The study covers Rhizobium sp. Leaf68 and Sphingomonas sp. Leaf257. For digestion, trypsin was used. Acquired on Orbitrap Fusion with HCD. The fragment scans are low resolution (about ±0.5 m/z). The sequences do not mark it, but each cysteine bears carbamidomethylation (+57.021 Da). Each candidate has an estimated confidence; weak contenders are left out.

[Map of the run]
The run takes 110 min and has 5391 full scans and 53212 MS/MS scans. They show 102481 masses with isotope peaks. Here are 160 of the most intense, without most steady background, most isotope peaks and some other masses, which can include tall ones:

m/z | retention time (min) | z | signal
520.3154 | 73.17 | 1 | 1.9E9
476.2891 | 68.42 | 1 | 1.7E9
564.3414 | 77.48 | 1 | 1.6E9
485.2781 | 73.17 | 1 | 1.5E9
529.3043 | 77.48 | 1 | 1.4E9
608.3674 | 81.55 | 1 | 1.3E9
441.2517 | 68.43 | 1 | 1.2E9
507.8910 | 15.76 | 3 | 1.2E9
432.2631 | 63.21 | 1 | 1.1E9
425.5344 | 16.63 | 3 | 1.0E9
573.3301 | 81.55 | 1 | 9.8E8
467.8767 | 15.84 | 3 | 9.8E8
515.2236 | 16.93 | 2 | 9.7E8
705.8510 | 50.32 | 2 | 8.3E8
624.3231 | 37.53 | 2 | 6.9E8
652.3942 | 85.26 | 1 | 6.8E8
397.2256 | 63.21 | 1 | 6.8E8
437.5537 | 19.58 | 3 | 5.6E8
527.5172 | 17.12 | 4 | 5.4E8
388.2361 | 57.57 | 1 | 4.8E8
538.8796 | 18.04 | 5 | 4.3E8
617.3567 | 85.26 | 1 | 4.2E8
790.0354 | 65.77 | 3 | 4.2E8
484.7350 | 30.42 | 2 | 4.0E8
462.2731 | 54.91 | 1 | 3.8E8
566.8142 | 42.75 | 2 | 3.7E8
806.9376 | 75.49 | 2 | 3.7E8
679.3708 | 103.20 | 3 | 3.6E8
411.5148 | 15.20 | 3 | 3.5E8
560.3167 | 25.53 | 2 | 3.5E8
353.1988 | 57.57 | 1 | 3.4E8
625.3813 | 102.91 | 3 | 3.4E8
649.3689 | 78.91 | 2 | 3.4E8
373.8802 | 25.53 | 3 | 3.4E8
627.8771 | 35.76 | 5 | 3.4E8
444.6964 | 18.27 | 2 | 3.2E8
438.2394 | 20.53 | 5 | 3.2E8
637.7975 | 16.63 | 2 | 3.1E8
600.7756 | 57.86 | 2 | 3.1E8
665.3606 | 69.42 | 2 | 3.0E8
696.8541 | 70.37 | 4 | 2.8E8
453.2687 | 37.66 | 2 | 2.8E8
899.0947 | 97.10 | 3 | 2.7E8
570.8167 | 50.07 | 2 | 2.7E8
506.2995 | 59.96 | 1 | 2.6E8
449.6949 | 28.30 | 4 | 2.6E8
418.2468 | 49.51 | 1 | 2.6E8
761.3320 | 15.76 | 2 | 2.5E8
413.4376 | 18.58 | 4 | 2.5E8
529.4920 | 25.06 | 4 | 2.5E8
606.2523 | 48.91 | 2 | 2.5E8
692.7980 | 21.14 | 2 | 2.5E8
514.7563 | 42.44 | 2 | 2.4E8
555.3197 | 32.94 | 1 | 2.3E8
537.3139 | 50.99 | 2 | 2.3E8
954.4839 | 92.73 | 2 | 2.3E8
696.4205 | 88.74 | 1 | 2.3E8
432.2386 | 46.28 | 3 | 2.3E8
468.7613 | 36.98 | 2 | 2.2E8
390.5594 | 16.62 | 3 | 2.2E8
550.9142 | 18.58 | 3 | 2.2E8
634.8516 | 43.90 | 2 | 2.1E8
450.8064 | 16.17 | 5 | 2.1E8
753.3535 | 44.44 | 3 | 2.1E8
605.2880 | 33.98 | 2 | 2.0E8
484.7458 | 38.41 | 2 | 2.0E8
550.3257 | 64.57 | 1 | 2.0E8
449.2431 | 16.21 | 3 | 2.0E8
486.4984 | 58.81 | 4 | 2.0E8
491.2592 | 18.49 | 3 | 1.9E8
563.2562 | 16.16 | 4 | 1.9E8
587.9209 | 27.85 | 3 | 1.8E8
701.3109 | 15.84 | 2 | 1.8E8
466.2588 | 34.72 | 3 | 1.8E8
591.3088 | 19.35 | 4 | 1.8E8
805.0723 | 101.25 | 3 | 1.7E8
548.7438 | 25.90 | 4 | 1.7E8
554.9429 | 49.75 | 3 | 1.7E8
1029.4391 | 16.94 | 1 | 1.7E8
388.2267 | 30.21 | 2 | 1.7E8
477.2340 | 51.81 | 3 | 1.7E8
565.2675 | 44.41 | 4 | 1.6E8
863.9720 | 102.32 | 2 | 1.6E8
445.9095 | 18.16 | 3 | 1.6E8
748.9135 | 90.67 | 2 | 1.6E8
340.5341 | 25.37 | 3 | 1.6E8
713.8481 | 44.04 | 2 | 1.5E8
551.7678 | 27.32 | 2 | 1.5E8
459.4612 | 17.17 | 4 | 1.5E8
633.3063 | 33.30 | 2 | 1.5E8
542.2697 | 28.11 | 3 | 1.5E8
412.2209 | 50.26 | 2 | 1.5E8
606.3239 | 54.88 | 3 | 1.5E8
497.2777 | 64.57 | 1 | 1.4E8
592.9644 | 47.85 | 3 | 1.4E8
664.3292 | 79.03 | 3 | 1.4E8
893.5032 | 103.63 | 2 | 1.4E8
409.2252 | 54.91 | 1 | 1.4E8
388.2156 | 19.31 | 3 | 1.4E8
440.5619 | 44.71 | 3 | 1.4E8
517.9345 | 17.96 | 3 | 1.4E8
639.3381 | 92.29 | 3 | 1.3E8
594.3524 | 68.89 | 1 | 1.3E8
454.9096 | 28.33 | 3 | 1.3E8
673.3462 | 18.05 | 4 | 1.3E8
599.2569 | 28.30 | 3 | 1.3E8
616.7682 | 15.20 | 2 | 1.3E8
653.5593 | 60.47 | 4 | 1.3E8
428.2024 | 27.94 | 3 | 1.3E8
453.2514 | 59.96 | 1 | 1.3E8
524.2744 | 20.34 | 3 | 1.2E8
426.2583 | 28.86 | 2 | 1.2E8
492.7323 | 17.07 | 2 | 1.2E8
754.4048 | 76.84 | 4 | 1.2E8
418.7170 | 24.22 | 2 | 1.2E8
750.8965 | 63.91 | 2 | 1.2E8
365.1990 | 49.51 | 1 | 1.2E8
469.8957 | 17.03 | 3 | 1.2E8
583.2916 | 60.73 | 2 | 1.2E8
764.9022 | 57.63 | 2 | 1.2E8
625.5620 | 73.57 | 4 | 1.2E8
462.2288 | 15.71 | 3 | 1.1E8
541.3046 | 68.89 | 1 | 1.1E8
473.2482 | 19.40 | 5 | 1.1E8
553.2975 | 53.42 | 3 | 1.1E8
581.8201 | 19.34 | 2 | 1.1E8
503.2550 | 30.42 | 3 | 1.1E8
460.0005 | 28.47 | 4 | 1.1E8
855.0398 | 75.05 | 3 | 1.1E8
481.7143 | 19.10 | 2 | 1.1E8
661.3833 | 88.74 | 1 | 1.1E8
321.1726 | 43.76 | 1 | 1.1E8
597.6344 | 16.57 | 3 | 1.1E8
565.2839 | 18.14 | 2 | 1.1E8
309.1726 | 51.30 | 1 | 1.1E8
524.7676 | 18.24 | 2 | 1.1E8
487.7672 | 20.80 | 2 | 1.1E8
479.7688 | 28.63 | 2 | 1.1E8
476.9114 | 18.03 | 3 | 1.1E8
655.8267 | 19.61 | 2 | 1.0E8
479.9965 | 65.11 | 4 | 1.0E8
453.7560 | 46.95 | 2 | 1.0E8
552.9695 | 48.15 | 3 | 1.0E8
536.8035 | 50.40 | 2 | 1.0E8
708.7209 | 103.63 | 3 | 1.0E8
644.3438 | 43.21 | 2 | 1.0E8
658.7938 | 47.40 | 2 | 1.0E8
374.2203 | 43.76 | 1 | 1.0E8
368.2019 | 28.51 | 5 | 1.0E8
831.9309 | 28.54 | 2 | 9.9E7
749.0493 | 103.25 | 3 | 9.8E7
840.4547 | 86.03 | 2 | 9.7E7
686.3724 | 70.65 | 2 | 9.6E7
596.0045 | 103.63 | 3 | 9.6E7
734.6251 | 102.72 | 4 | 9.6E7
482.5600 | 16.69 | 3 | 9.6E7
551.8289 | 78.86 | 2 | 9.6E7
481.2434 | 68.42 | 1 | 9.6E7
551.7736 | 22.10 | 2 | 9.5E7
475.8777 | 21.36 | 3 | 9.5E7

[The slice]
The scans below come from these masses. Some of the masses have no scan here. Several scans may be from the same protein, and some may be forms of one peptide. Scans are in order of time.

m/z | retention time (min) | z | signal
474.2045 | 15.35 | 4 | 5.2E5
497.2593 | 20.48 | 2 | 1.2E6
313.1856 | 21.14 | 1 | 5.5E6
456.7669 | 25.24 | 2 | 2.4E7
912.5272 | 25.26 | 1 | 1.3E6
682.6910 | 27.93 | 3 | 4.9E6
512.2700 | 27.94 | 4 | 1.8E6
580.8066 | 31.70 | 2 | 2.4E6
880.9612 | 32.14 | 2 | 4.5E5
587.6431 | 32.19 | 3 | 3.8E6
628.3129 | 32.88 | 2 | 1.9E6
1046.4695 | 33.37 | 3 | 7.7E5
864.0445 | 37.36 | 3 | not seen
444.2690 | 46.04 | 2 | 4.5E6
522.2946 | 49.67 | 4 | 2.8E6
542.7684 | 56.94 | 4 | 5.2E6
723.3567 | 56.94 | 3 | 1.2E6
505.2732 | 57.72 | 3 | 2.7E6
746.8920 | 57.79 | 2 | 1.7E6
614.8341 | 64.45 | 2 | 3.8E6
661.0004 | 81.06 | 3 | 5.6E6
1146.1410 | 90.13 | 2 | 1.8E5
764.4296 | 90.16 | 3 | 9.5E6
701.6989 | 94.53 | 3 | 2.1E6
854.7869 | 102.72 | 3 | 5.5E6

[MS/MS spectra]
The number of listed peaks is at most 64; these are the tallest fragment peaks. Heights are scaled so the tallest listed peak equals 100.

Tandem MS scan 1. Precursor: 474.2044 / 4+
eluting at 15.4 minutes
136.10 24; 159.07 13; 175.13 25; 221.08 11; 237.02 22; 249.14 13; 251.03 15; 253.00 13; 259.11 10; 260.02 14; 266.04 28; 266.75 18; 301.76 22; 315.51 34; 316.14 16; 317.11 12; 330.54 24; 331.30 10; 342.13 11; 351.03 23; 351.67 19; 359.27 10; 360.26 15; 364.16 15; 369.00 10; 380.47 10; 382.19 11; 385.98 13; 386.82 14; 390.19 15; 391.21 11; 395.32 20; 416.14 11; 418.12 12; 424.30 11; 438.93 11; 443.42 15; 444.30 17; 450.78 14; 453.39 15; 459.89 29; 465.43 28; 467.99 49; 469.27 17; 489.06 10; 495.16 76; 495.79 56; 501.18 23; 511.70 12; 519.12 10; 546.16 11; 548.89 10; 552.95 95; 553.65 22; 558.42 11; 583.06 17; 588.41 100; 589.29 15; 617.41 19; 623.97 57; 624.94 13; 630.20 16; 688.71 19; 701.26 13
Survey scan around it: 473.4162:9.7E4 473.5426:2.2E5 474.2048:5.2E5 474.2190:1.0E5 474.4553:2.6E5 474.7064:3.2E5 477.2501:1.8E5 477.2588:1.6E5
Putative peptide: EHDHEAADAEEEARER
P(correct): 0.99
Protein: Efflux pump membrane transporter (HKX05_05585, A0A7Y7UR41, Sphingomonas sanguinis)
Peak assignments: 260.02 = b4++, 266.75 = b2, 459.89 = y3, 495.16 = y8++, 552.95 = b10++ or y9++, 588.41 = y10++, 623.97 = y11++

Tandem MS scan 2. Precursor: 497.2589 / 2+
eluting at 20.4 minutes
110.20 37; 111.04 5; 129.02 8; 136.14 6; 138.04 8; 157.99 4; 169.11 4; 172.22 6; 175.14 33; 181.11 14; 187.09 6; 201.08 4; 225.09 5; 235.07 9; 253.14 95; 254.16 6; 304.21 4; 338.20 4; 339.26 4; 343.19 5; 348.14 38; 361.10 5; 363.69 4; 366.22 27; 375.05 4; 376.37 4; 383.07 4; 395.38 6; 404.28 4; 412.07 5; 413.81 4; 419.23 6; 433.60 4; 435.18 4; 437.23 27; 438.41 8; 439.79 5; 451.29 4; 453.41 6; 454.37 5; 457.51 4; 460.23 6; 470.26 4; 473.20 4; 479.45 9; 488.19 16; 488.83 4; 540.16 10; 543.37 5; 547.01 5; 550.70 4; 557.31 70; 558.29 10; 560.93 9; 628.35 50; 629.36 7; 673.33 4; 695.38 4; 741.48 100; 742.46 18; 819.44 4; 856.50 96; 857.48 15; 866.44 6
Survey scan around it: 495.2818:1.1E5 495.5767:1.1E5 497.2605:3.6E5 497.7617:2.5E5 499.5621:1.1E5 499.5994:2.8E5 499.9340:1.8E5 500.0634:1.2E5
Putative peptide: HDLAPVADR
P(correct): 0.99
Protein: Glutathione S-transferase (SB4_14675, A0A147INI1, Sphingomonas sanguinis)
Peak assignments: 175.14 = y1, 225.09 = a2, 235.07 = b2-H2O, 253.14 = b2, 338.20 = a3, 343.19 = y3-H2O, 348.14 = b3-H2O, 366.22 = b3, 419.23 = b4-H2O, 437.23 = b4, 438.41 = b4 M+1, 460.23 = y4, 488.19 = precursor-H2O++, 557.31 = y5, 558.29 = y5 M+1, 628.35 = y6, 629.36 = y6 M+1, 741.48 = y7, 742.46 = y7 M+1, 819.44 = b8, 856.50 = y8, 857.48 = y8 M+1

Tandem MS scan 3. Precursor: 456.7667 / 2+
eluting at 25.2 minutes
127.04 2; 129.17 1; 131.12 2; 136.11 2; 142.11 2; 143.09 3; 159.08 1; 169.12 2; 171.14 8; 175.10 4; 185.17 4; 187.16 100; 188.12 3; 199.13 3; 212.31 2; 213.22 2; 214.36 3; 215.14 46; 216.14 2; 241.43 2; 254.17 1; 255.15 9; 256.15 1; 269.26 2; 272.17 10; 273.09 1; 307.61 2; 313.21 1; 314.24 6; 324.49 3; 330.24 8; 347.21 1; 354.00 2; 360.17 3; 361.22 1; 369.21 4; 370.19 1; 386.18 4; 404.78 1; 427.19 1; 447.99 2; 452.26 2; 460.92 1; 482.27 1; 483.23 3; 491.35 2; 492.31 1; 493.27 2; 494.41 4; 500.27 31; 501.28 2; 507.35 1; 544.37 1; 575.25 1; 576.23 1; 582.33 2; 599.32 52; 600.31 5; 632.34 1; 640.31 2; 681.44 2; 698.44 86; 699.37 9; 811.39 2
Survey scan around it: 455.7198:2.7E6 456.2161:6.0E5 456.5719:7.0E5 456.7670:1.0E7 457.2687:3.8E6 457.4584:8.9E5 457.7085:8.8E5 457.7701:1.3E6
Putative peptide: TLVVNNPR
P(correct): 0.99
Protein: Glutathione synthetase (gshB, A0A7Y7QTA2, Sphingomonas sanguinis)
Peak assignments: 175.10 = y1, 187.16 = a2, 215.14 = b2, 255.15 = y2-NH3, 272.17 = y2, 314.24 = b3, 369.21 = y3-NH3, 386.18 = y3, 483.23 = y4-NH3, 500.27 = y4, 501.28 = y4 M+1, 599.32 = y5, 600.31 = y5 M+1, 681.44 = y6-NH3, 698.44 = y6, 699.37 = y6 M+1

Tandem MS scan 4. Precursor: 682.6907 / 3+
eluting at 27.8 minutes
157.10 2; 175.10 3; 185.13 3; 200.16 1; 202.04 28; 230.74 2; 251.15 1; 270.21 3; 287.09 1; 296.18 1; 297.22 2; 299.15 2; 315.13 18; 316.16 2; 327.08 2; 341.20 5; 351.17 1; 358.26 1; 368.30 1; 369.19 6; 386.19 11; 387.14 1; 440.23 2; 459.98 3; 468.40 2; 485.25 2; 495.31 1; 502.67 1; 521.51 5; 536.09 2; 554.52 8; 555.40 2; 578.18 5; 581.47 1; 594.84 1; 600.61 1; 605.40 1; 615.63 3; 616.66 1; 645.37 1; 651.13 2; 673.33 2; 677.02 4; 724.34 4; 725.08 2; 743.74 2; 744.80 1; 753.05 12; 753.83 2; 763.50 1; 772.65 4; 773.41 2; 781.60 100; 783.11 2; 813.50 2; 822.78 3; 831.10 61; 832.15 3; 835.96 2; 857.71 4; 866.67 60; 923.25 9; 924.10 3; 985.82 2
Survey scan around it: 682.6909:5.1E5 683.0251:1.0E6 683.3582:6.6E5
Putative peptide: SNLAVGGSAQKTELTERER
P(correct): 0.99
Protein: Glutathione synthetase (gshB, A0A7Y7QTA2, Sphingomonas sanguinis)
Peak assignments: 157.10 = y1-H2O, 175.10 = y1, 202.04 = b2, 315.13 = b3, 369.19 = b4-NH3, 386.19 = b4, 387.14 = b4 M+1, 485.25 = b5, 554.52 = y15+++, 673.33 = y5-NH3, 724.34 = y12++, 753.05 = y13++, 781.60 = y14++, 831.10 = y15++, 866.67 = y16++, 923.25 = y17++

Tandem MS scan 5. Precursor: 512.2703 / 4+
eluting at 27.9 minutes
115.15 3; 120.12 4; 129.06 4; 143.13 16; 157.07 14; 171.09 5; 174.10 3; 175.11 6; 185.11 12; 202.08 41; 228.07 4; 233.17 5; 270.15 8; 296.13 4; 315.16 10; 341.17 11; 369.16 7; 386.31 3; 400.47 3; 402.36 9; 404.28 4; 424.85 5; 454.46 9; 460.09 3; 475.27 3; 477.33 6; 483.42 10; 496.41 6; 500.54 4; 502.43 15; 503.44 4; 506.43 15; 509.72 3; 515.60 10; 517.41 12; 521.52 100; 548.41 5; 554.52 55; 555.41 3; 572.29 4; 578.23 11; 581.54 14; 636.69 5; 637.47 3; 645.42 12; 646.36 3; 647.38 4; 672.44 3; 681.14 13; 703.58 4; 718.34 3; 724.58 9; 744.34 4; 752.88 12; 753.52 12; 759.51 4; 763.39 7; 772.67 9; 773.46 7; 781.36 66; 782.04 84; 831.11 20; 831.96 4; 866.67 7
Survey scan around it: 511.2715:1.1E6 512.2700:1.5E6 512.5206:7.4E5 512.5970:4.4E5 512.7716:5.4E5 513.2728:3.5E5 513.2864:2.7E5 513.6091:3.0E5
The same neutral mass as scan 4, at another charge and at about the same time. Recurring here: scan 4's b4, y1, y12++, y13++, y14++, y15++, y15+++ and y16++.
Putative peptide: SNLAVGGSAQKTELTERER
P(correct): 0.99
Protein: Glutathione synthetase (gshB, A0A7Y7QTA2, Sphingomonas sanguinis)
Peak assignments: 157.07 = y1-H2O, 174.10 = a2, 175.11 = y1, 185.11 = b2-NH3, 202.08 = b2, 315.16 = b3, 369.16 = b4-NH3, 386.31 = b4, 402.36 = y6++, 454.46 = y11+++, 483.42 = y12+++, 502.43 = y13+++, 517.41 = y8++, 521.52 = y14+++, 554.52 = y15+++, 578.23 = y16+++, 581.54 = y9++, 645.42 = y10++, 681.14 = y11++, 724.58 = y12++, 752.88 = y13++, 781.36 = y14++, 831.11 = y15++, 866.67 = y16++

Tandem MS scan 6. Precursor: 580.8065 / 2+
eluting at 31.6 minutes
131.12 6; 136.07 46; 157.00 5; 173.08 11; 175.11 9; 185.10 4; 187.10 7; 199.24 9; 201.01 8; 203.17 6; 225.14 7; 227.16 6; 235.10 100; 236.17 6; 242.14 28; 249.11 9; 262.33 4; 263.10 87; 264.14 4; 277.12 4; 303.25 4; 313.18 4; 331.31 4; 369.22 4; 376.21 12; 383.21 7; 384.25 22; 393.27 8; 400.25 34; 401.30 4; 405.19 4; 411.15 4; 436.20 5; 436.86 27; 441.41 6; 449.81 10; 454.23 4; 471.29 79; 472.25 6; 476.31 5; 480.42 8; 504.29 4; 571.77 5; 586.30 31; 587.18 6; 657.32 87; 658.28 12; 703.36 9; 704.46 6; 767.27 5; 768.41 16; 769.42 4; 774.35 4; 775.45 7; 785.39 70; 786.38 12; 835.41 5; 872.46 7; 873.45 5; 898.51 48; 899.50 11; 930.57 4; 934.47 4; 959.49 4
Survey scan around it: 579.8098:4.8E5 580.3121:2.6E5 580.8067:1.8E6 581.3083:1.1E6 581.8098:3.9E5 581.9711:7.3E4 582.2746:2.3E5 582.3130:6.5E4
Putative peptide: VYLQADAPQR
P(correct): 0.99
Protein: Efflux pump membrane transporter (HKX05_05585, A0A7Y7UR41, Sphingomonas sanguinis)
Peak assignments: 136.07 = imm(Y), 175.11 = y1, 235.10 = a2, 263.10 = b2, 303.25 = y2, 376.21 = b3, 383.21 = y3-NH3, 384.25 = y7-H2O++, 393.27 = y7++, 400.25 = y3, 401.30 = y3 M+1, 449.81 = y8++, 454.23 = y4-NH3, 471.29 = y4, 472.25 = y4 M+1, 476.31 = a4, 504.29 = b4, 571.77 = precursor-H2O++, 586.30 = y5, 587.18 = y5 M+1, 657.32 = y6, 658.28 = y6 M+1, 768.41 = y7-NH3, 769.42 = y7-NH3 M+1, 785.39 = y7, 786.38 = y7 M+1, 898.51 = y8, 899.50 = y8 M+1

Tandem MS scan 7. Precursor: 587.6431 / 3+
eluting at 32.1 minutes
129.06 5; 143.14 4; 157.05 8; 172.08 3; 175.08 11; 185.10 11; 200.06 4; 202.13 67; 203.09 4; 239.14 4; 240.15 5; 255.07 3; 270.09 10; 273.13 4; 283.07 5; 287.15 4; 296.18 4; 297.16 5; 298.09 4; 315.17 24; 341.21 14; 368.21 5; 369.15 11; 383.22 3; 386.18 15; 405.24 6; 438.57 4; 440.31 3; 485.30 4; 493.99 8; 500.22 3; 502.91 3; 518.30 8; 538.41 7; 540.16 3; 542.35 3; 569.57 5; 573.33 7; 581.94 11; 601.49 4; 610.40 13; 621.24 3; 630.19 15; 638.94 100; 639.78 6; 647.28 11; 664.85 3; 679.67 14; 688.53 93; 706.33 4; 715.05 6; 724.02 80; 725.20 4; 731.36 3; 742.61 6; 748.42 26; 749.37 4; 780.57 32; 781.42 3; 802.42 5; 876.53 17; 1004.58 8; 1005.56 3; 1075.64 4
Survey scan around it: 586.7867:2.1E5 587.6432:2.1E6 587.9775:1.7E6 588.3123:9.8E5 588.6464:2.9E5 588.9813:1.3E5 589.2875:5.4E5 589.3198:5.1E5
Compared with scan 4, this peptide measures about 285.14 Da lighter. Shared peaks include that scan's b2, b3, b4, b5 and y1. Shifted by that mass, divided by the ion's charge: scan 4's y13++ to 610.40 (y11++ here), y14++ to 638.94 (y12++ here), y15++ to 688.53 (y13++ here), y16++ to 724.02 (y14++ here), y17++ to 780.57 (y15++ here).
Putative peptide: SNLAVGGSAQKTELTER
P(correct): 0.99
Protein: Glutathione synthetase (gshB, A0A7Y7QTA2, Sphingomonas sanguinis)
Peak assignments: 157.05 = y1-H2O, 175.08 = y1, 185.10 = b2-NH3, 202.13 = b2, 297.16 = b3-H2O, 315.17 = b3, 368.21 = b4-H2O, 369.15 = b4-NH3, 386.18 = b4, 405.24 = y3, 485.30 = b5, 502.91 = y8++, 518.30 = y4, 538.41 = y9++, 542.35 = b6, 610.40 = y11++, 638.94 = y12++, 647.28 = y5, 688.53 = y13++, 724.02 = y14++, 731.36 = y6-NH3, 748.42 = y6, 749.37 = y6 M+1, 780.57 = y15++, 876.53 = y7, 1004.58 = y8, 1005.56 = y8 M+1, 1075.64 = y9

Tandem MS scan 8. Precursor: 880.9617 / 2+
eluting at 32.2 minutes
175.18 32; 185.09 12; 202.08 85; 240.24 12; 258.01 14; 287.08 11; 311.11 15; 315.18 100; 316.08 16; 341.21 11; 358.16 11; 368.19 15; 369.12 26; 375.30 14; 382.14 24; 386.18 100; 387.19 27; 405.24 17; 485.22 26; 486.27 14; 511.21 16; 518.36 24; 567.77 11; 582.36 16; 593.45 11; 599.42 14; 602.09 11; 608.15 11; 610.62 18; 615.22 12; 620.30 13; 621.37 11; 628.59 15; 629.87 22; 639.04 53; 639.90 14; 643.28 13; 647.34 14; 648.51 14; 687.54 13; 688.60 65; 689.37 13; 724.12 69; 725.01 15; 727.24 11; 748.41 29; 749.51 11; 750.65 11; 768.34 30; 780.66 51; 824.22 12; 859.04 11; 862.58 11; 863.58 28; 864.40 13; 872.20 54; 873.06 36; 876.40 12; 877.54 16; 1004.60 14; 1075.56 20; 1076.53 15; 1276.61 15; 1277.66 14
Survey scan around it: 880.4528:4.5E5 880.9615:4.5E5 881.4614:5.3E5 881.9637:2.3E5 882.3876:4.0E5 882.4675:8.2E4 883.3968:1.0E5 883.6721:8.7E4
Same neutral mass as scan 7, in a different charge state and at about the same time. The peaks in common include scan 7's y7, y8, y9, y11++, y12++, y13++, y14++ and y15++.
Putative peptide: SNLAVGGSAQKTELTER
P(correct): 0.99
Protein: Glutathione synthetase (gshB, A0A7Y7QTA2, Sphingomonas sanguinis)
Peak assignments: 175.18 = y1, 185.09 = b2-NH3, 202.08 = b2, 287.08 = y2-NH3 or a3, 315.18 = b3, 358.16 = a4, 368.19 = b4-H2O, 369.12 = b4-NH3, 386.18 = b4, 405.24 = y3, 485.22 = b5, 518.36 = y4, 599.42 = b7, 610.62 = y11++, 639.04 = y12++, 647.34 = y5, 688.60 = y13++, 724.12 = y14++, 748.41 = y6, 749.51 = y6 M+1, 780.66 = y15++, 872.20 = precursor-H2O++, 876.40 = y7, 1004.60 = y8, 1075.56 = y9, 1076.53 = y9 M+1, 1276.61 = y12, 1277.66 = y12 M+1

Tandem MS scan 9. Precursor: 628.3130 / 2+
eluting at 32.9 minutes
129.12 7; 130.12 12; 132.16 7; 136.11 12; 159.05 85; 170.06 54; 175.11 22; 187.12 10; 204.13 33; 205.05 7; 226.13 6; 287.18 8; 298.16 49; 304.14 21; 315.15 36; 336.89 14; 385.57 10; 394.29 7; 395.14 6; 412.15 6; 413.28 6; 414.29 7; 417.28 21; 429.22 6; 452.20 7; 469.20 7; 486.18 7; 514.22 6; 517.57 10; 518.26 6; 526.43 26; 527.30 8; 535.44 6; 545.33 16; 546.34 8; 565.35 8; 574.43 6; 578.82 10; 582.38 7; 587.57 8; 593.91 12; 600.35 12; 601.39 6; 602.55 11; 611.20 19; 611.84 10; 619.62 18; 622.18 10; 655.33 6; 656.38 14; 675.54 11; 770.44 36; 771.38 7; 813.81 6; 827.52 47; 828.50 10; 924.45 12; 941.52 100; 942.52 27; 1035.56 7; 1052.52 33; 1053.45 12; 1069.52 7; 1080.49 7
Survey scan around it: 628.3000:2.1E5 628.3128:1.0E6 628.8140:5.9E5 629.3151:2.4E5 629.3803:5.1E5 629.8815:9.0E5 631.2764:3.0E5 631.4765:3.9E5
Putative peptide: WQNGPQQLER
P(correct): 0.99
Protein: Efflux pump membrane transporter (HKX05_05585, A0A7Y7UR41, Sphingomonas sanguinis)
Peak assignments: 175.11 = y1, 298.16 = b2-NH3, 304.14 = y2, 315.15 = b2, 412.15 = b3-NH3, 414.29 = y7++, 417.28 = y3, 429.22 = b3, 469.20 = b4-NH3, 486.18 = b4, 526.43 = y9-H2O++, 535.44 = y9++, 545.33 = y4, 546.34 = y4 M+1, 565.35 = b5-H2O, 619.62 = precursor-H2O++, 655.33 = y5-H2O, 656.38 = y5-NH3, 770.44 = y6, 771.38 = y6 M+1, 827.52 = y7, 828.50 = y7 M+1, 924.45 = y8-NH3 or a8, 941.52 = y8, 942.52 = y8 M+1, 1052.52 = y9-NH3, 1053.45 = y9-NH3 M+1, 1069.52 = y9

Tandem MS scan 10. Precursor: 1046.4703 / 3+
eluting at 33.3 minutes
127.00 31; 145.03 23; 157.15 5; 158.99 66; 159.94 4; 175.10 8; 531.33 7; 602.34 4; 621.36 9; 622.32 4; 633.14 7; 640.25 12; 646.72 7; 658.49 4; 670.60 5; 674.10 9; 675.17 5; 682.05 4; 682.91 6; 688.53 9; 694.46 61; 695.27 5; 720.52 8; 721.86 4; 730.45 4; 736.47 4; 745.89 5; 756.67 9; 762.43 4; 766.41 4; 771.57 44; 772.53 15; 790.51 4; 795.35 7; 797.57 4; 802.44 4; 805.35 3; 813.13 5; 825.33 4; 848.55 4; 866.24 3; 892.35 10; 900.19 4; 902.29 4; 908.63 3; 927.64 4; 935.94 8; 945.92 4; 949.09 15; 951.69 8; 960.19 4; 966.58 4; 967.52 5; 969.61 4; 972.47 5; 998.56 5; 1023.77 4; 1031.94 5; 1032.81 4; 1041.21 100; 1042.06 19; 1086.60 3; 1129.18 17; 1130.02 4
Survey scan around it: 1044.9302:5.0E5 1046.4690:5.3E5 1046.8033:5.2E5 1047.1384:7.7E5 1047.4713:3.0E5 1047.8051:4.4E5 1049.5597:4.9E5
Putative peptide: no confident match

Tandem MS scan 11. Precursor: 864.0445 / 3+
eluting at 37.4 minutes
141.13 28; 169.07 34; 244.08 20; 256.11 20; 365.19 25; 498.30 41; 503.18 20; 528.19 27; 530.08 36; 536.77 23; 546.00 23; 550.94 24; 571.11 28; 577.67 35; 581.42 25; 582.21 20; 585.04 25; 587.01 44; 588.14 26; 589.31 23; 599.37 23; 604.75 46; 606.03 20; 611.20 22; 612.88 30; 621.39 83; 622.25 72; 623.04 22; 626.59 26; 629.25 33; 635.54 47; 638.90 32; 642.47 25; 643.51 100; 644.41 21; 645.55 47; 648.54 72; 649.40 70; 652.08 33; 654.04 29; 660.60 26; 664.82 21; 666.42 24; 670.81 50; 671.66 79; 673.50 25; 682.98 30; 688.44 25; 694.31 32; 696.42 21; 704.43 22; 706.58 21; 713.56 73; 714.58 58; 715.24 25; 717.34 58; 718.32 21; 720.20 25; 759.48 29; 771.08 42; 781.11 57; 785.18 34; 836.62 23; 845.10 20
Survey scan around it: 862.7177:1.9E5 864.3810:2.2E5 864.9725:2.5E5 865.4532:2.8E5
Putative peptide: none found

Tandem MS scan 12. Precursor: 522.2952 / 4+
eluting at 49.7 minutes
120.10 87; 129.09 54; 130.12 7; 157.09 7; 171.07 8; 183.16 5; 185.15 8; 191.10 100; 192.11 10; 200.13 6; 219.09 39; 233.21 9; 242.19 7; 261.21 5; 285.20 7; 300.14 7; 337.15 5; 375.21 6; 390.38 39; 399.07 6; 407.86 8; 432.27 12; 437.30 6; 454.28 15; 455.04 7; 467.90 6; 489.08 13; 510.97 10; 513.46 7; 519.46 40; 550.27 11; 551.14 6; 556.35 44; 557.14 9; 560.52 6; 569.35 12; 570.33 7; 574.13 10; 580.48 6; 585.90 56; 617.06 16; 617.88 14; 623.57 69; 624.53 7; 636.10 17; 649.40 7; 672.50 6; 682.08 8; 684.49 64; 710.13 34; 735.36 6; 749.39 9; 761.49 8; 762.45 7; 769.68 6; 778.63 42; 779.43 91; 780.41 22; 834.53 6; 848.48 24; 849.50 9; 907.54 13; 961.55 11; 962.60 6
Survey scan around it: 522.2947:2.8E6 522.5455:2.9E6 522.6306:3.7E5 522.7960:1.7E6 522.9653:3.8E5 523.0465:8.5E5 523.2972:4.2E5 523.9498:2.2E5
Putative peptide: AFLAQHGEIVIKPLHGNGGK
P(correct): 0.99
Protein: Glutathione synthetase (gshB, A0A7Y7QTA2, Sphingomonas sanguinis)
Peak assignments: 120.10 = imm(F), 129.09 = y1-H2O, 191.10 = a2, 219.09 = b2, 261.21 = y3, 285.20 = y6++, 375.21 = y4, 390.38 = y8++, 432.27 = y5, 454.28 = y9++, 510.97 = y10++, 519.46 = y15+++, 560.52 = y11++, 569.35 = y6, 585.90 = y17+++, 617.06 = y12++, 623.57 = y18+++, 710.13 = y14++, 761.49 = y8-H2O, 778.63 = y15++, 779.43 = y8, 780.41 = y8 M+1, 907.54 = y9, 961.55 = b19-H2O++

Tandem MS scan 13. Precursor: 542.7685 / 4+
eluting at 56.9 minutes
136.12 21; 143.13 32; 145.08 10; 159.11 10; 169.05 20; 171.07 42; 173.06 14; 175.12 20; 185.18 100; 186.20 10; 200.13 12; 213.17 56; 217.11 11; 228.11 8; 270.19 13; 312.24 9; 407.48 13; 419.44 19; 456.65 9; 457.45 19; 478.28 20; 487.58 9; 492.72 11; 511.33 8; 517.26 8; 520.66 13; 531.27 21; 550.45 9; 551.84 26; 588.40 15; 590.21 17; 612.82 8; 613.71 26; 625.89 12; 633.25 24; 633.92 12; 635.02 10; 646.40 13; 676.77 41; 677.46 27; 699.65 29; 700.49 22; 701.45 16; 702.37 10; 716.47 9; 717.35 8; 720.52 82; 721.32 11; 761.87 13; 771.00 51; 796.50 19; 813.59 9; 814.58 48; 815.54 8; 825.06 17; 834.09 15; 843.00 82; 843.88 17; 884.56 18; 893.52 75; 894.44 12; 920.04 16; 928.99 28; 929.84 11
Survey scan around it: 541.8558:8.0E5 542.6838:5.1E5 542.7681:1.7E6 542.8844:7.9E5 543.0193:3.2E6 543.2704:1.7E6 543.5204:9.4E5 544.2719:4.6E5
Putative peptide: LVVATGSTSSYFGHDEWRR
P(correct): 0.99
Protein: NADH:ubiquinone reductase (non-electrogenic) (N4G62_01435, A0ABU5LL99, Sphingomonas sanguinis)
Peak assignments: 136.12 = imm(Y), 159.11 = imm(W), 175.12 = y1, 185.18 = a2, 213.17 = b2, 312.24 = b3, 517.26 = y3, 633.25 = y9++, 646.40 = y4, 676.77 = y10++, 720.52 = y11++, 761.87 = b15++ or y12-H2O++, 771.00 = y12++, 814.58 = y13++, 843.00 = y14++, 893.52 = y15++, 928.99 = y16++

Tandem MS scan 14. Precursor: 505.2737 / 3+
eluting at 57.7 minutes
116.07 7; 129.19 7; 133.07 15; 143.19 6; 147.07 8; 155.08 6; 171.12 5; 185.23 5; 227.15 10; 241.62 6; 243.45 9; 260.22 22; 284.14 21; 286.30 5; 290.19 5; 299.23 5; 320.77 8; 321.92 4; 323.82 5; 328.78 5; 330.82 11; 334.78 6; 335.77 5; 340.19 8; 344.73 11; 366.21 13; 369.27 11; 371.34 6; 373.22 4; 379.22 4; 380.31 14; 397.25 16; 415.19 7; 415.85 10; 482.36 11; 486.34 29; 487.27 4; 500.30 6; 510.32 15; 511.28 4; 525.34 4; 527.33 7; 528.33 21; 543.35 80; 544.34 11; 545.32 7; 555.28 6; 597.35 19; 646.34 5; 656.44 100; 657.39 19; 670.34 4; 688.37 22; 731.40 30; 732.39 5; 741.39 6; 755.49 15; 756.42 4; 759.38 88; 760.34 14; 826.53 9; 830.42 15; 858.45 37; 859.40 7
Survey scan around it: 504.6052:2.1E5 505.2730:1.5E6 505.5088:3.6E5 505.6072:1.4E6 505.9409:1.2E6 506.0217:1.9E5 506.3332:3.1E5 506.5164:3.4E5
Putative peptide: EREICAVLGPELK
P(correct): 0.99
Protein: Glutathione synthetase (gshB, A0A7Y7QTA2, Sphingomonas sanguinis)
Peak assignments: 129.19 = y1-H2O, 147.07 = y1, 260.22 = y2, 286.30 = b2, 328.78 = y6++, 344.73 = b5++, 369.27 = y7-H2O++, 380.31 = b6++, 397.25 = b3-H2O, 415.19 = b3, 486.34 = y4, 487.27 = y4 M+1, 500.30 = a4, 510.32 = b4-H2O, 525.34 = y5-H2O, 528.33 = b4, 543.35 = y5, 544.34 = y5 M+1, 656.44 = y6, 657.39 = y6 M+1, 670.34 = b5-H2O, 688.37 = b5, 741.39 = b6-H2O, 755.49 = y7, 756.42 = y7 M+1, 759.38 = b6, 760.34 = b6 M+1, 826.53 = y8, 858.45 = b7, 859.40 = b7 M+1

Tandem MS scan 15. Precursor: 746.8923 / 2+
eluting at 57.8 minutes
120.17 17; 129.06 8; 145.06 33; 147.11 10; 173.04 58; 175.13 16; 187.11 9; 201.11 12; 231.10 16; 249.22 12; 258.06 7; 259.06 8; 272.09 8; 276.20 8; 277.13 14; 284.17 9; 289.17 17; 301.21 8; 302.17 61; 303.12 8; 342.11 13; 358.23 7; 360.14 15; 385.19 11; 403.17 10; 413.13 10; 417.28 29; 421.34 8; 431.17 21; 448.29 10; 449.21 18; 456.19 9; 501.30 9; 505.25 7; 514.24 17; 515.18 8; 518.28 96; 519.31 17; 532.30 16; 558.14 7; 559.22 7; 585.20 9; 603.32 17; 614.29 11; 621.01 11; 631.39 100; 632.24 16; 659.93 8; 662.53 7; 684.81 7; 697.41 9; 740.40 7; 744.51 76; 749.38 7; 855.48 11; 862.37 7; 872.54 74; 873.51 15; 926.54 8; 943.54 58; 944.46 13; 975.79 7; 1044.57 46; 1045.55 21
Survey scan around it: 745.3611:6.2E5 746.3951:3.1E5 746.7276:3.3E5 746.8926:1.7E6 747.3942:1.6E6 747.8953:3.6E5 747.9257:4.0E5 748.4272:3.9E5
Putative peptide: TAEFTAQIITQNR
P(correct): 0.99
Protein: Efflux pump membrane transporter (HKX05_05585, A0A7Y7UR41, Sphingomonas sanguinis)
Peak assignments: 120.17 = imm(F), 145.06 = a2, 173.04 = b2, 175.13 = y1, 284.17 = b3-H2O, 289.17 = y2, 302.17 = b3, 417.28 = y3, 431.17 = b4-H2O, 449.21 = b4, 501.30 = y4-NH3, 518.28 = y4, 519.31 = y4 M+1, 532.30 = b5-H2O, 603.32 = b6-H2O, 631.39 = y5, 632.24 = y5 M+1, 744.51 = y6, 749.38 = b7, 855.48 = y7-NH3, 862.37 = b8, 872.54 = y7, 873.51 = y7 M+1, 926.54 = y8-NH3, 943.54 = y8, 944.46 = y8 M+1, 1044.57 = y9, 1045.55 = y9 M+1

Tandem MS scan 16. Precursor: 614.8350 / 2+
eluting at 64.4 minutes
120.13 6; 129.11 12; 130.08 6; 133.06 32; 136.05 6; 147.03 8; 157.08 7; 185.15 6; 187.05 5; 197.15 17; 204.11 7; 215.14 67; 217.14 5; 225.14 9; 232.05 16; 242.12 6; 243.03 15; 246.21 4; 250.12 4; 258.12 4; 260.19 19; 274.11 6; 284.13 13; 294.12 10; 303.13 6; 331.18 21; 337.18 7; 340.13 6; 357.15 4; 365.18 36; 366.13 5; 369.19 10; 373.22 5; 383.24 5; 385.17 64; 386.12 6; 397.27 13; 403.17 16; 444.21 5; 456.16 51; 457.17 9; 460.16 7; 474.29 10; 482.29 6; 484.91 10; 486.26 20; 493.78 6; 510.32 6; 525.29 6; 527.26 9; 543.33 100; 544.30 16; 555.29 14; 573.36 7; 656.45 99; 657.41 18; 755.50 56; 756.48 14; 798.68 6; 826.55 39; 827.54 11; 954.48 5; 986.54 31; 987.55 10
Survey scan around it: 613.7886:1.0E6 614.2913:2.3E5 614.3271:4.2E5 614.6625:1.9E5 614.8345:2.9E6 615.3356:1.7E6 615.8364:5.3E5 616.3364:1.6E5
Compared with scan 14, the neutral mass is about 285.14 Da lighter. The peaks in common include that scan's y1, y2, y4, y5, y6, y7 and y8. Shifted by that mass: scan 14's b4 to 243.03 (b2 here), b5 to 403.17 (b3 here), b6 to 474.29 (b4 here), b7 to 573.36 (b5 here).
Putative peptide: EICAVLGPELK
P(correct): 0.99
Protein: Glutathione synthetase (gshB, A0A7Y7QTA2, Sphingomonas sanguinis)
Peak assignments: 129.11 = y1-H2O, 147.03 = y1, 215.14 = a2, 225.14 = b2-H2O, 242.12 = y2-H2O, 243.03 = b2, 260.19 = y2, 369.19 = y7-H2O++, 385.17 = b3-H2O, 403.17 = b3, 456.16 = b4-H2O, 457.17 = b4-H2O M+1, 474.29 = b4, 484.91 = y9-H2O++, 486.26 = y4, 493.78 = y9++, 525.29 = y5-H2O, 543.33 = y5, 544.30 = y5 M+1, 555.29 = b5-H2O, 573.36 = b5, 656.45 = y6, 657.41 = y6 M+1, 755.50 = y7, 756.48 = y7 M+1, 826.55 = y8, 827.54 = y8 M+1, 986.54 = y9, 987.55 = y9 M+1

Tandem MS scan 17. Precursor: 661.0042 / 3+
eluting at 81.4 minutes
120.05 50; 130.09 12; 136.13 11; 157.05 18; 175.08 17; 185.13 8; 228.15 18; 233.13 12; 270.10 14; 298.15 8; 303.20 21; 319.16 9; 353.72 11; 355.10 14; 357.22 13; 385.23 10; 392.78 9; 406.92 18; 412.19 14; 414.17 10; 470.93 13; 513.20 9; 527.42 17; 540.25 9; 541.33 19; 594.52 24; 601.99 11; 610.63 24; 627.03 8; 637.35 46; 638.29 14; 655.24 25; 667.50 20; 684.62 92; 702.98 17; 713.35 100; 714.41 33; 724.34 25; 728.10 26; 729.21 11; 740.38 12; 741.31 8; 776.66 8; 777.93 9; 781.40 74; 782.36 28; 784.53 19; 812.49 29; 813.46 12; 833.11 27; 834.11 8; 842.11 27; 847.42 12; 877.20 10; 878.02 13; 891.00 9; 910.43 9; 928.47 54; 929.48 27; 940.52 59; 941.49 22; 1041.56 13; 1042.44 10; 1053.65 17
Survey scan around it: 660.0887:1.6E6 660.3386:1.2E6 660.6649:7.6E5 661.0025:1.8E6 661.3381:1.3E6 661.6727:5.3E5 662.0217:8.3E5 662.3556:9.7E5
Putative peptide: RIDGVGDVQLFGSPYAMR
P(correct): 0.99
Protein: Efflux pump membrane transporter (HKX05_05585, A0A7Y7UR41, Sphingomonas sanguinis)
Peak assignments: 120.05 = imm(F), 136.13 = imm(Y), 175.08 = y1, 319.16 = y5++, 357.22 = a3 or b7++, 385.23 = b3, 406.92 = b8++, 470.93 = b9++, 527.42 = b10++, 540.25 = y4, 541.33 = b5, 637.35 = y5, 638.29 = y5 M+1, 655.24 = precursor-H2O+++, 713.35 = b7, 714.41 = b7 M+1, 724.34 = y6, 781.40 = y7, 782.36 = y7 M+1, 812.49 = b8, 813.46 = b8 M+1, 910.43 = y8-H2O, 928.47 = y8, 929.48 = y8 M+1, 940.52 = b9, 941.49 = b9 M+1, 1041.56 = y9, 1042.44 = y9 M+1, 1053.65 = b10

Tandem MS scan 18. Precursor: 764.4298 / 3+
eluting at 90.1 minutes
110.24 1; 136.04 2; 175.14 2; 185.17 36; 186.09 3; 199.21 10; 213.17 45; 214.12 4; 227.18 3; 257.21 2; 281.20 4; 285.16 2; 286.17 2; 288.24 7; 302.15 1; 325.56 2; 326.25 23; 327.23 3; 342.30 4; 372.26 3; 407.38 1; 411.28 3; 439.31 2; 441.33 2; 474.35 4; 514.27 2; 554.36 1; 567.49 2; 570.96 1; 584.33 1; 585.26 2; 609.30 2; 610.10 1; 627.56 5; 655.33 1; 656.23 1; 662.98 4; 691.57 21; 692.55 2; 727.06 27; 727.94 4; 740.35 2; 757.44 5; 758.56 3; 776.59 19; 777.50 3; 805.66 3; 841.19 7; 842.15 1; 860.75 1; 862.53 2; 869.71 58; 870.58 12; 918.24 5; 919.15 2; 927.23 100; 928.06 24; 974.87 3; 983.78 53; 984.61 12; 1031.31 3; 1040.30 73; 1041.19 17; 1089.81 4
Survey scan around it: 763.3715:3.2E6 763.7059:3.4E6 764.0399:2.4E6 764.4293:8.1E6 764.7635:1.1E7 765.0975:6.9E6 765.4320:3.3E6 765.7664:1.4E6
Putative peptide: IVLIDGEVAGAINRLPGEGEIR
P(correct): 0.99
Protein: Glutathione synthetase (gshB, A0A7Y7QTA2, Sphingomonas sanguinis)
Peak assignments: 175.14 = y1, 185.17 = a2, 213.17 = b2, 288.24 = y2, 326.25 = b3, 439.31 = b4, 474.35 = y4, 554.36 = b5, 627.56 = y11++, 662.98 = y12++, 691.57 = y13++, 727.06 = y14++ or y21+++, 757.44 = y7, 758.56 = y7 M+1, 776.59 = y15++, 841.19 = y16++, 869.71 = y17++, 927.23 = y18++, 983.78 = y19++, 1040.30 = y20++, 1089.81 = y21++

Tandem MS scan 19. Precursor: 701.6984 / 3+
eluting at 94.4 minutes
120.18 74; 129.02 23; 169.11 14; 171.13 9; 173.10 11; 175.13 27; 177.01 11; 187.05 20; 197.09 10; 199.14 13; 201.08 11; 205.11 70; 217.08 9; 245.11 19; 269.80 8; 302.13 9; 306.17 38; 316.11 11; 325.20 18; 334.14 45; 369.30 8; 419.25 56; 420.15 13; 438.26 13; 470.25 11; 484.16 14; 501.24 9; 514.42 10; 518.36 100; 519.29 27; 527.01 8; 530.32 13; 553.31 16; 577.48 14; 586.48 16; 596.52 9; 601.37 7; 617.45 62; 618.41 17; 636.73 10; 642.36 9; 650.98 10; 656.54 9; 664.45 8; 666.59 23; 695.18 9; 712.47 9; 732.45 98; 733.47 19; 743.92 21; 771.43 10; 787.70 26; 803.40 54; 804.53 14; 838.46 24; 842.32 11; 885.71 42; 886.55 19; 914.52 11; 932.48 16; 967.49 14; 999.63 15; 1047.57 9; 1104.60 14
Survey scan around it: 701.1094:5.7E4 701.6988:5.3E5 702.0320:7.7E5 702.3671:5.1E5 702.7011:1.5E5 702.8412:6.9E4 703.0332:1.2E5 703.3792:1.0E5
Putative peptide: FGEPVKLDLGDEADVVLMR
P(correct): 0.99
Protein: Glutathione synthetase (gshB, A0A7Y7QTA2, Sphingomonas sanguinis)
Peak assignments: 120.18 = imm(F), 175.13 = y1, 177.01 = a2, 187.05 = b2-H2O, 205.11 = b2, 306.17 = y2, 316.11 = b3-H2O, 334.14 = b3, 419.25 = y3, 420.15 = y3 M+1, 518.36 = y4, 519.29 = y4 M+1, 530.32 = b5, 577.48 = b11-H2O++, 586.48 = b11++, 617.45 = y5, 618.41 = y5 M+1, 650.98 = b12++, 732.45 = y6, 733.47 = y6 M+1, 743.92 = b14++, 771.43 = b7, 787.70 = y14++, 803.40 = y7, 804.53 = y7 M+1, 885.71 = y16++, 914.52 = y8-H2O, 932.48 = y8, 999.63 = b9, 1047.57 = y9, 1104.60 = y10

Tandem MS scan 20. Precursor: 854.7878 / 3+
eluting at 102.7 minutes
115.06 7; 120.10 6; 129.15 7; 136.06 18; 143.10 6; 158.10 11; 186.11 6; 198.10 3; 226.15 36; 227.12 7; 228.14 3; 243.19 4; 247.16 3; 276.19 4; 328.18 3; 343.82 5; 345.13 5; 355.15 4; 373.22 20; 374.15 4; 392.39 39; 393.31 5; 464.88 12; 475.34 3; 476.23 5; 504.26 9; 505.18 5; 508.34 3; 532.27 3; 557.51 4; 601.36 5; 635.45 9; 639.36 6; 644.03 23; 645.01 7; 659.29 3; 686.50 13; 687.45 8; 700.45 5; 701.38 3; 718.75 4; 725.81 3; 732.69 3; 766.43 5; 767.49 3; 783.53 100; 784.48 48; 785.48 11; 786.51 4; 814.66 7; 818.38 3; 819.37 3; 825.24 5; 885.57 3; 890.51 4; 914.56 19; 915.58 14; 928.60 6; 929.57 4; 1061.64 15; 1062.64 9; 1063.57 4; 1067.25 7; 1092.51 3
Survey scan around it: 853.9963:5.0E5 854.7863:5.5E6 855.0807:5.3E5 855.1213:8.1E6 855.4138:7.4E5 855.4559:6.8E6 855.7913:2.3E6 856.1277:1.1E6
Putative peptide: NAPEKVFVLDYPQFMPPTLVTR
P(correct): 0.99
Protein: Glutathione synthetase (gshB, A0A7Y7QTA2, Sphingomonas sanguinis)
Peak assignments: 120.10 = imm(F), 136.06 = imm(Y), 158.10 = a2 or y1-NH3, 186.11 = b2, 276.19 = y2, 343.82 = y6++, 392.39 = y7++, 639.36 = b6, 644.03 = y11++, 686.50 = y6, 783.53 = y7, 784.48 = y7 M+1, 885.57 = b8, 890.51 = b15++, 914.56 = y8, 915.58 = y8 M+1, 1061.64 = y9, 1062.64 = y9 M+1

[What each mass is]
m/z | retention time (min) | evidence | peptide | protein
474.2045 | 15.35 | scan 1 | EHDHEAADAEEEARER | Efflux pump membrane transporter (A0A7Y7UR41)
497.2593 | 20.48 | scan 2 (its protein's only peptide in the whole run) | HDLAPVADR | Glutathione S-transferase (A0A147INI1) (rests on one peptide)
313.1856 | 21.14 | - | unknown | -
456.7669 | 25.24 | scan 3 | TLVVNNPR | gshB
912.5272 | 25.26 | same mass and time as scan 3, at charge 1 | TLVVNNPR | gshB
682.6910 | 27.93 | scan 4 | SNLAVGGSAQKTELTERER | gshB
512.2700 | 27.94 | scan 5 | SNLAVGGSAQKTELTERER | gshB
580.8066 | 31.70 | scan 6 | VYLQADAPQR | Efflux pump membrane transporter (A0A7Y7UR41)
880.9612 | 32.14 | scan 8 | SNLAVGGSAQKTELTER | gshB
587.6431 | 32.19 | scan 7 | SNLAVGGSAQKTELTER | gshB
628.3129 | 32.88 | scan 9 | WQNGPQQLER | Efflux pump membrane transporter (A0A7Y7UR41)
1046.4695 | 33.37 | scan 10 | unknown | -
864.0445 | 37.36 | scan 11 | unknown | -
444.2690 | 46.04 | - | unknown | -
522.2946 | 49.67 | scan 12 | AFLAQHGEIVIKPLHGNGGK | gshB
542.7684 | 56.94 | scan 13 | LVVATGSTSSYFGHDEWRR | NADH:ubiquinone reductase (non-electrogenic) (A0ABU5LL99)
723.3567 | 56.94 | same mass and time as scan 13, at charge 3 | LVVATGSTSSYFGHDEWRR | NADH:ubiquinone reductase (non-electrogenic) (A0ABU5LL99)
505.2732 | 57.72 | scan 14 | EREICAVLGPELK | gshB
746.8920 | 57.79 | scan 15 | TAEFTAQIITQNR | Efflux pump membrane transporter (A0A7Y7UR41)
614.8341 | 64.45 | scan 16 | EICAVLGPELK | gshB
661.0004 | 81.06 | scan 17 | RIDGVGDVQLFGSPYAMR | Efflux pump membrane transporter (A0A7Y7UR41)
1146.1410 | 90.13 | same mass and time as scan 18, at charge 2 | IVLIDGEVAGAINRLPGEGEIR | gshB
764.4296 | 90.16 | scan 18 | IVLIDGEVAGAINRLPGEGEIR | gshB
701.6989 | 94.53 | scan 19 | FGEPVKLDLGDEADVVLMR | gshB
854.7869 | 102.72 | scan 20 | NAPEKVFVLDYPQFMPPTLVTR | gshB

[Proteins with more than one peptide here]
- Scans 1, 6, 9, 15 and 17: 5 peptides of Efflux pump membrane transporter (HKX05_05585, A0A7Y7UR41, Sphingomonas sanguinis). These scans cover residues 168-185, 227-239, 777-786, 815-824 and 1042-1057 of its 1070 residues.
- Scans 3, 4, 5, 7, 8, 12, 14, 16, 18, 19 and 20: 9 peptides of Glutathione synthetase (gshB, A0A7Y7QTA2, Sphingomonas sanguinis). These scans cover residues 72-90, 113-120, 124-145, 152-171 and 214-265 of its 320 residues.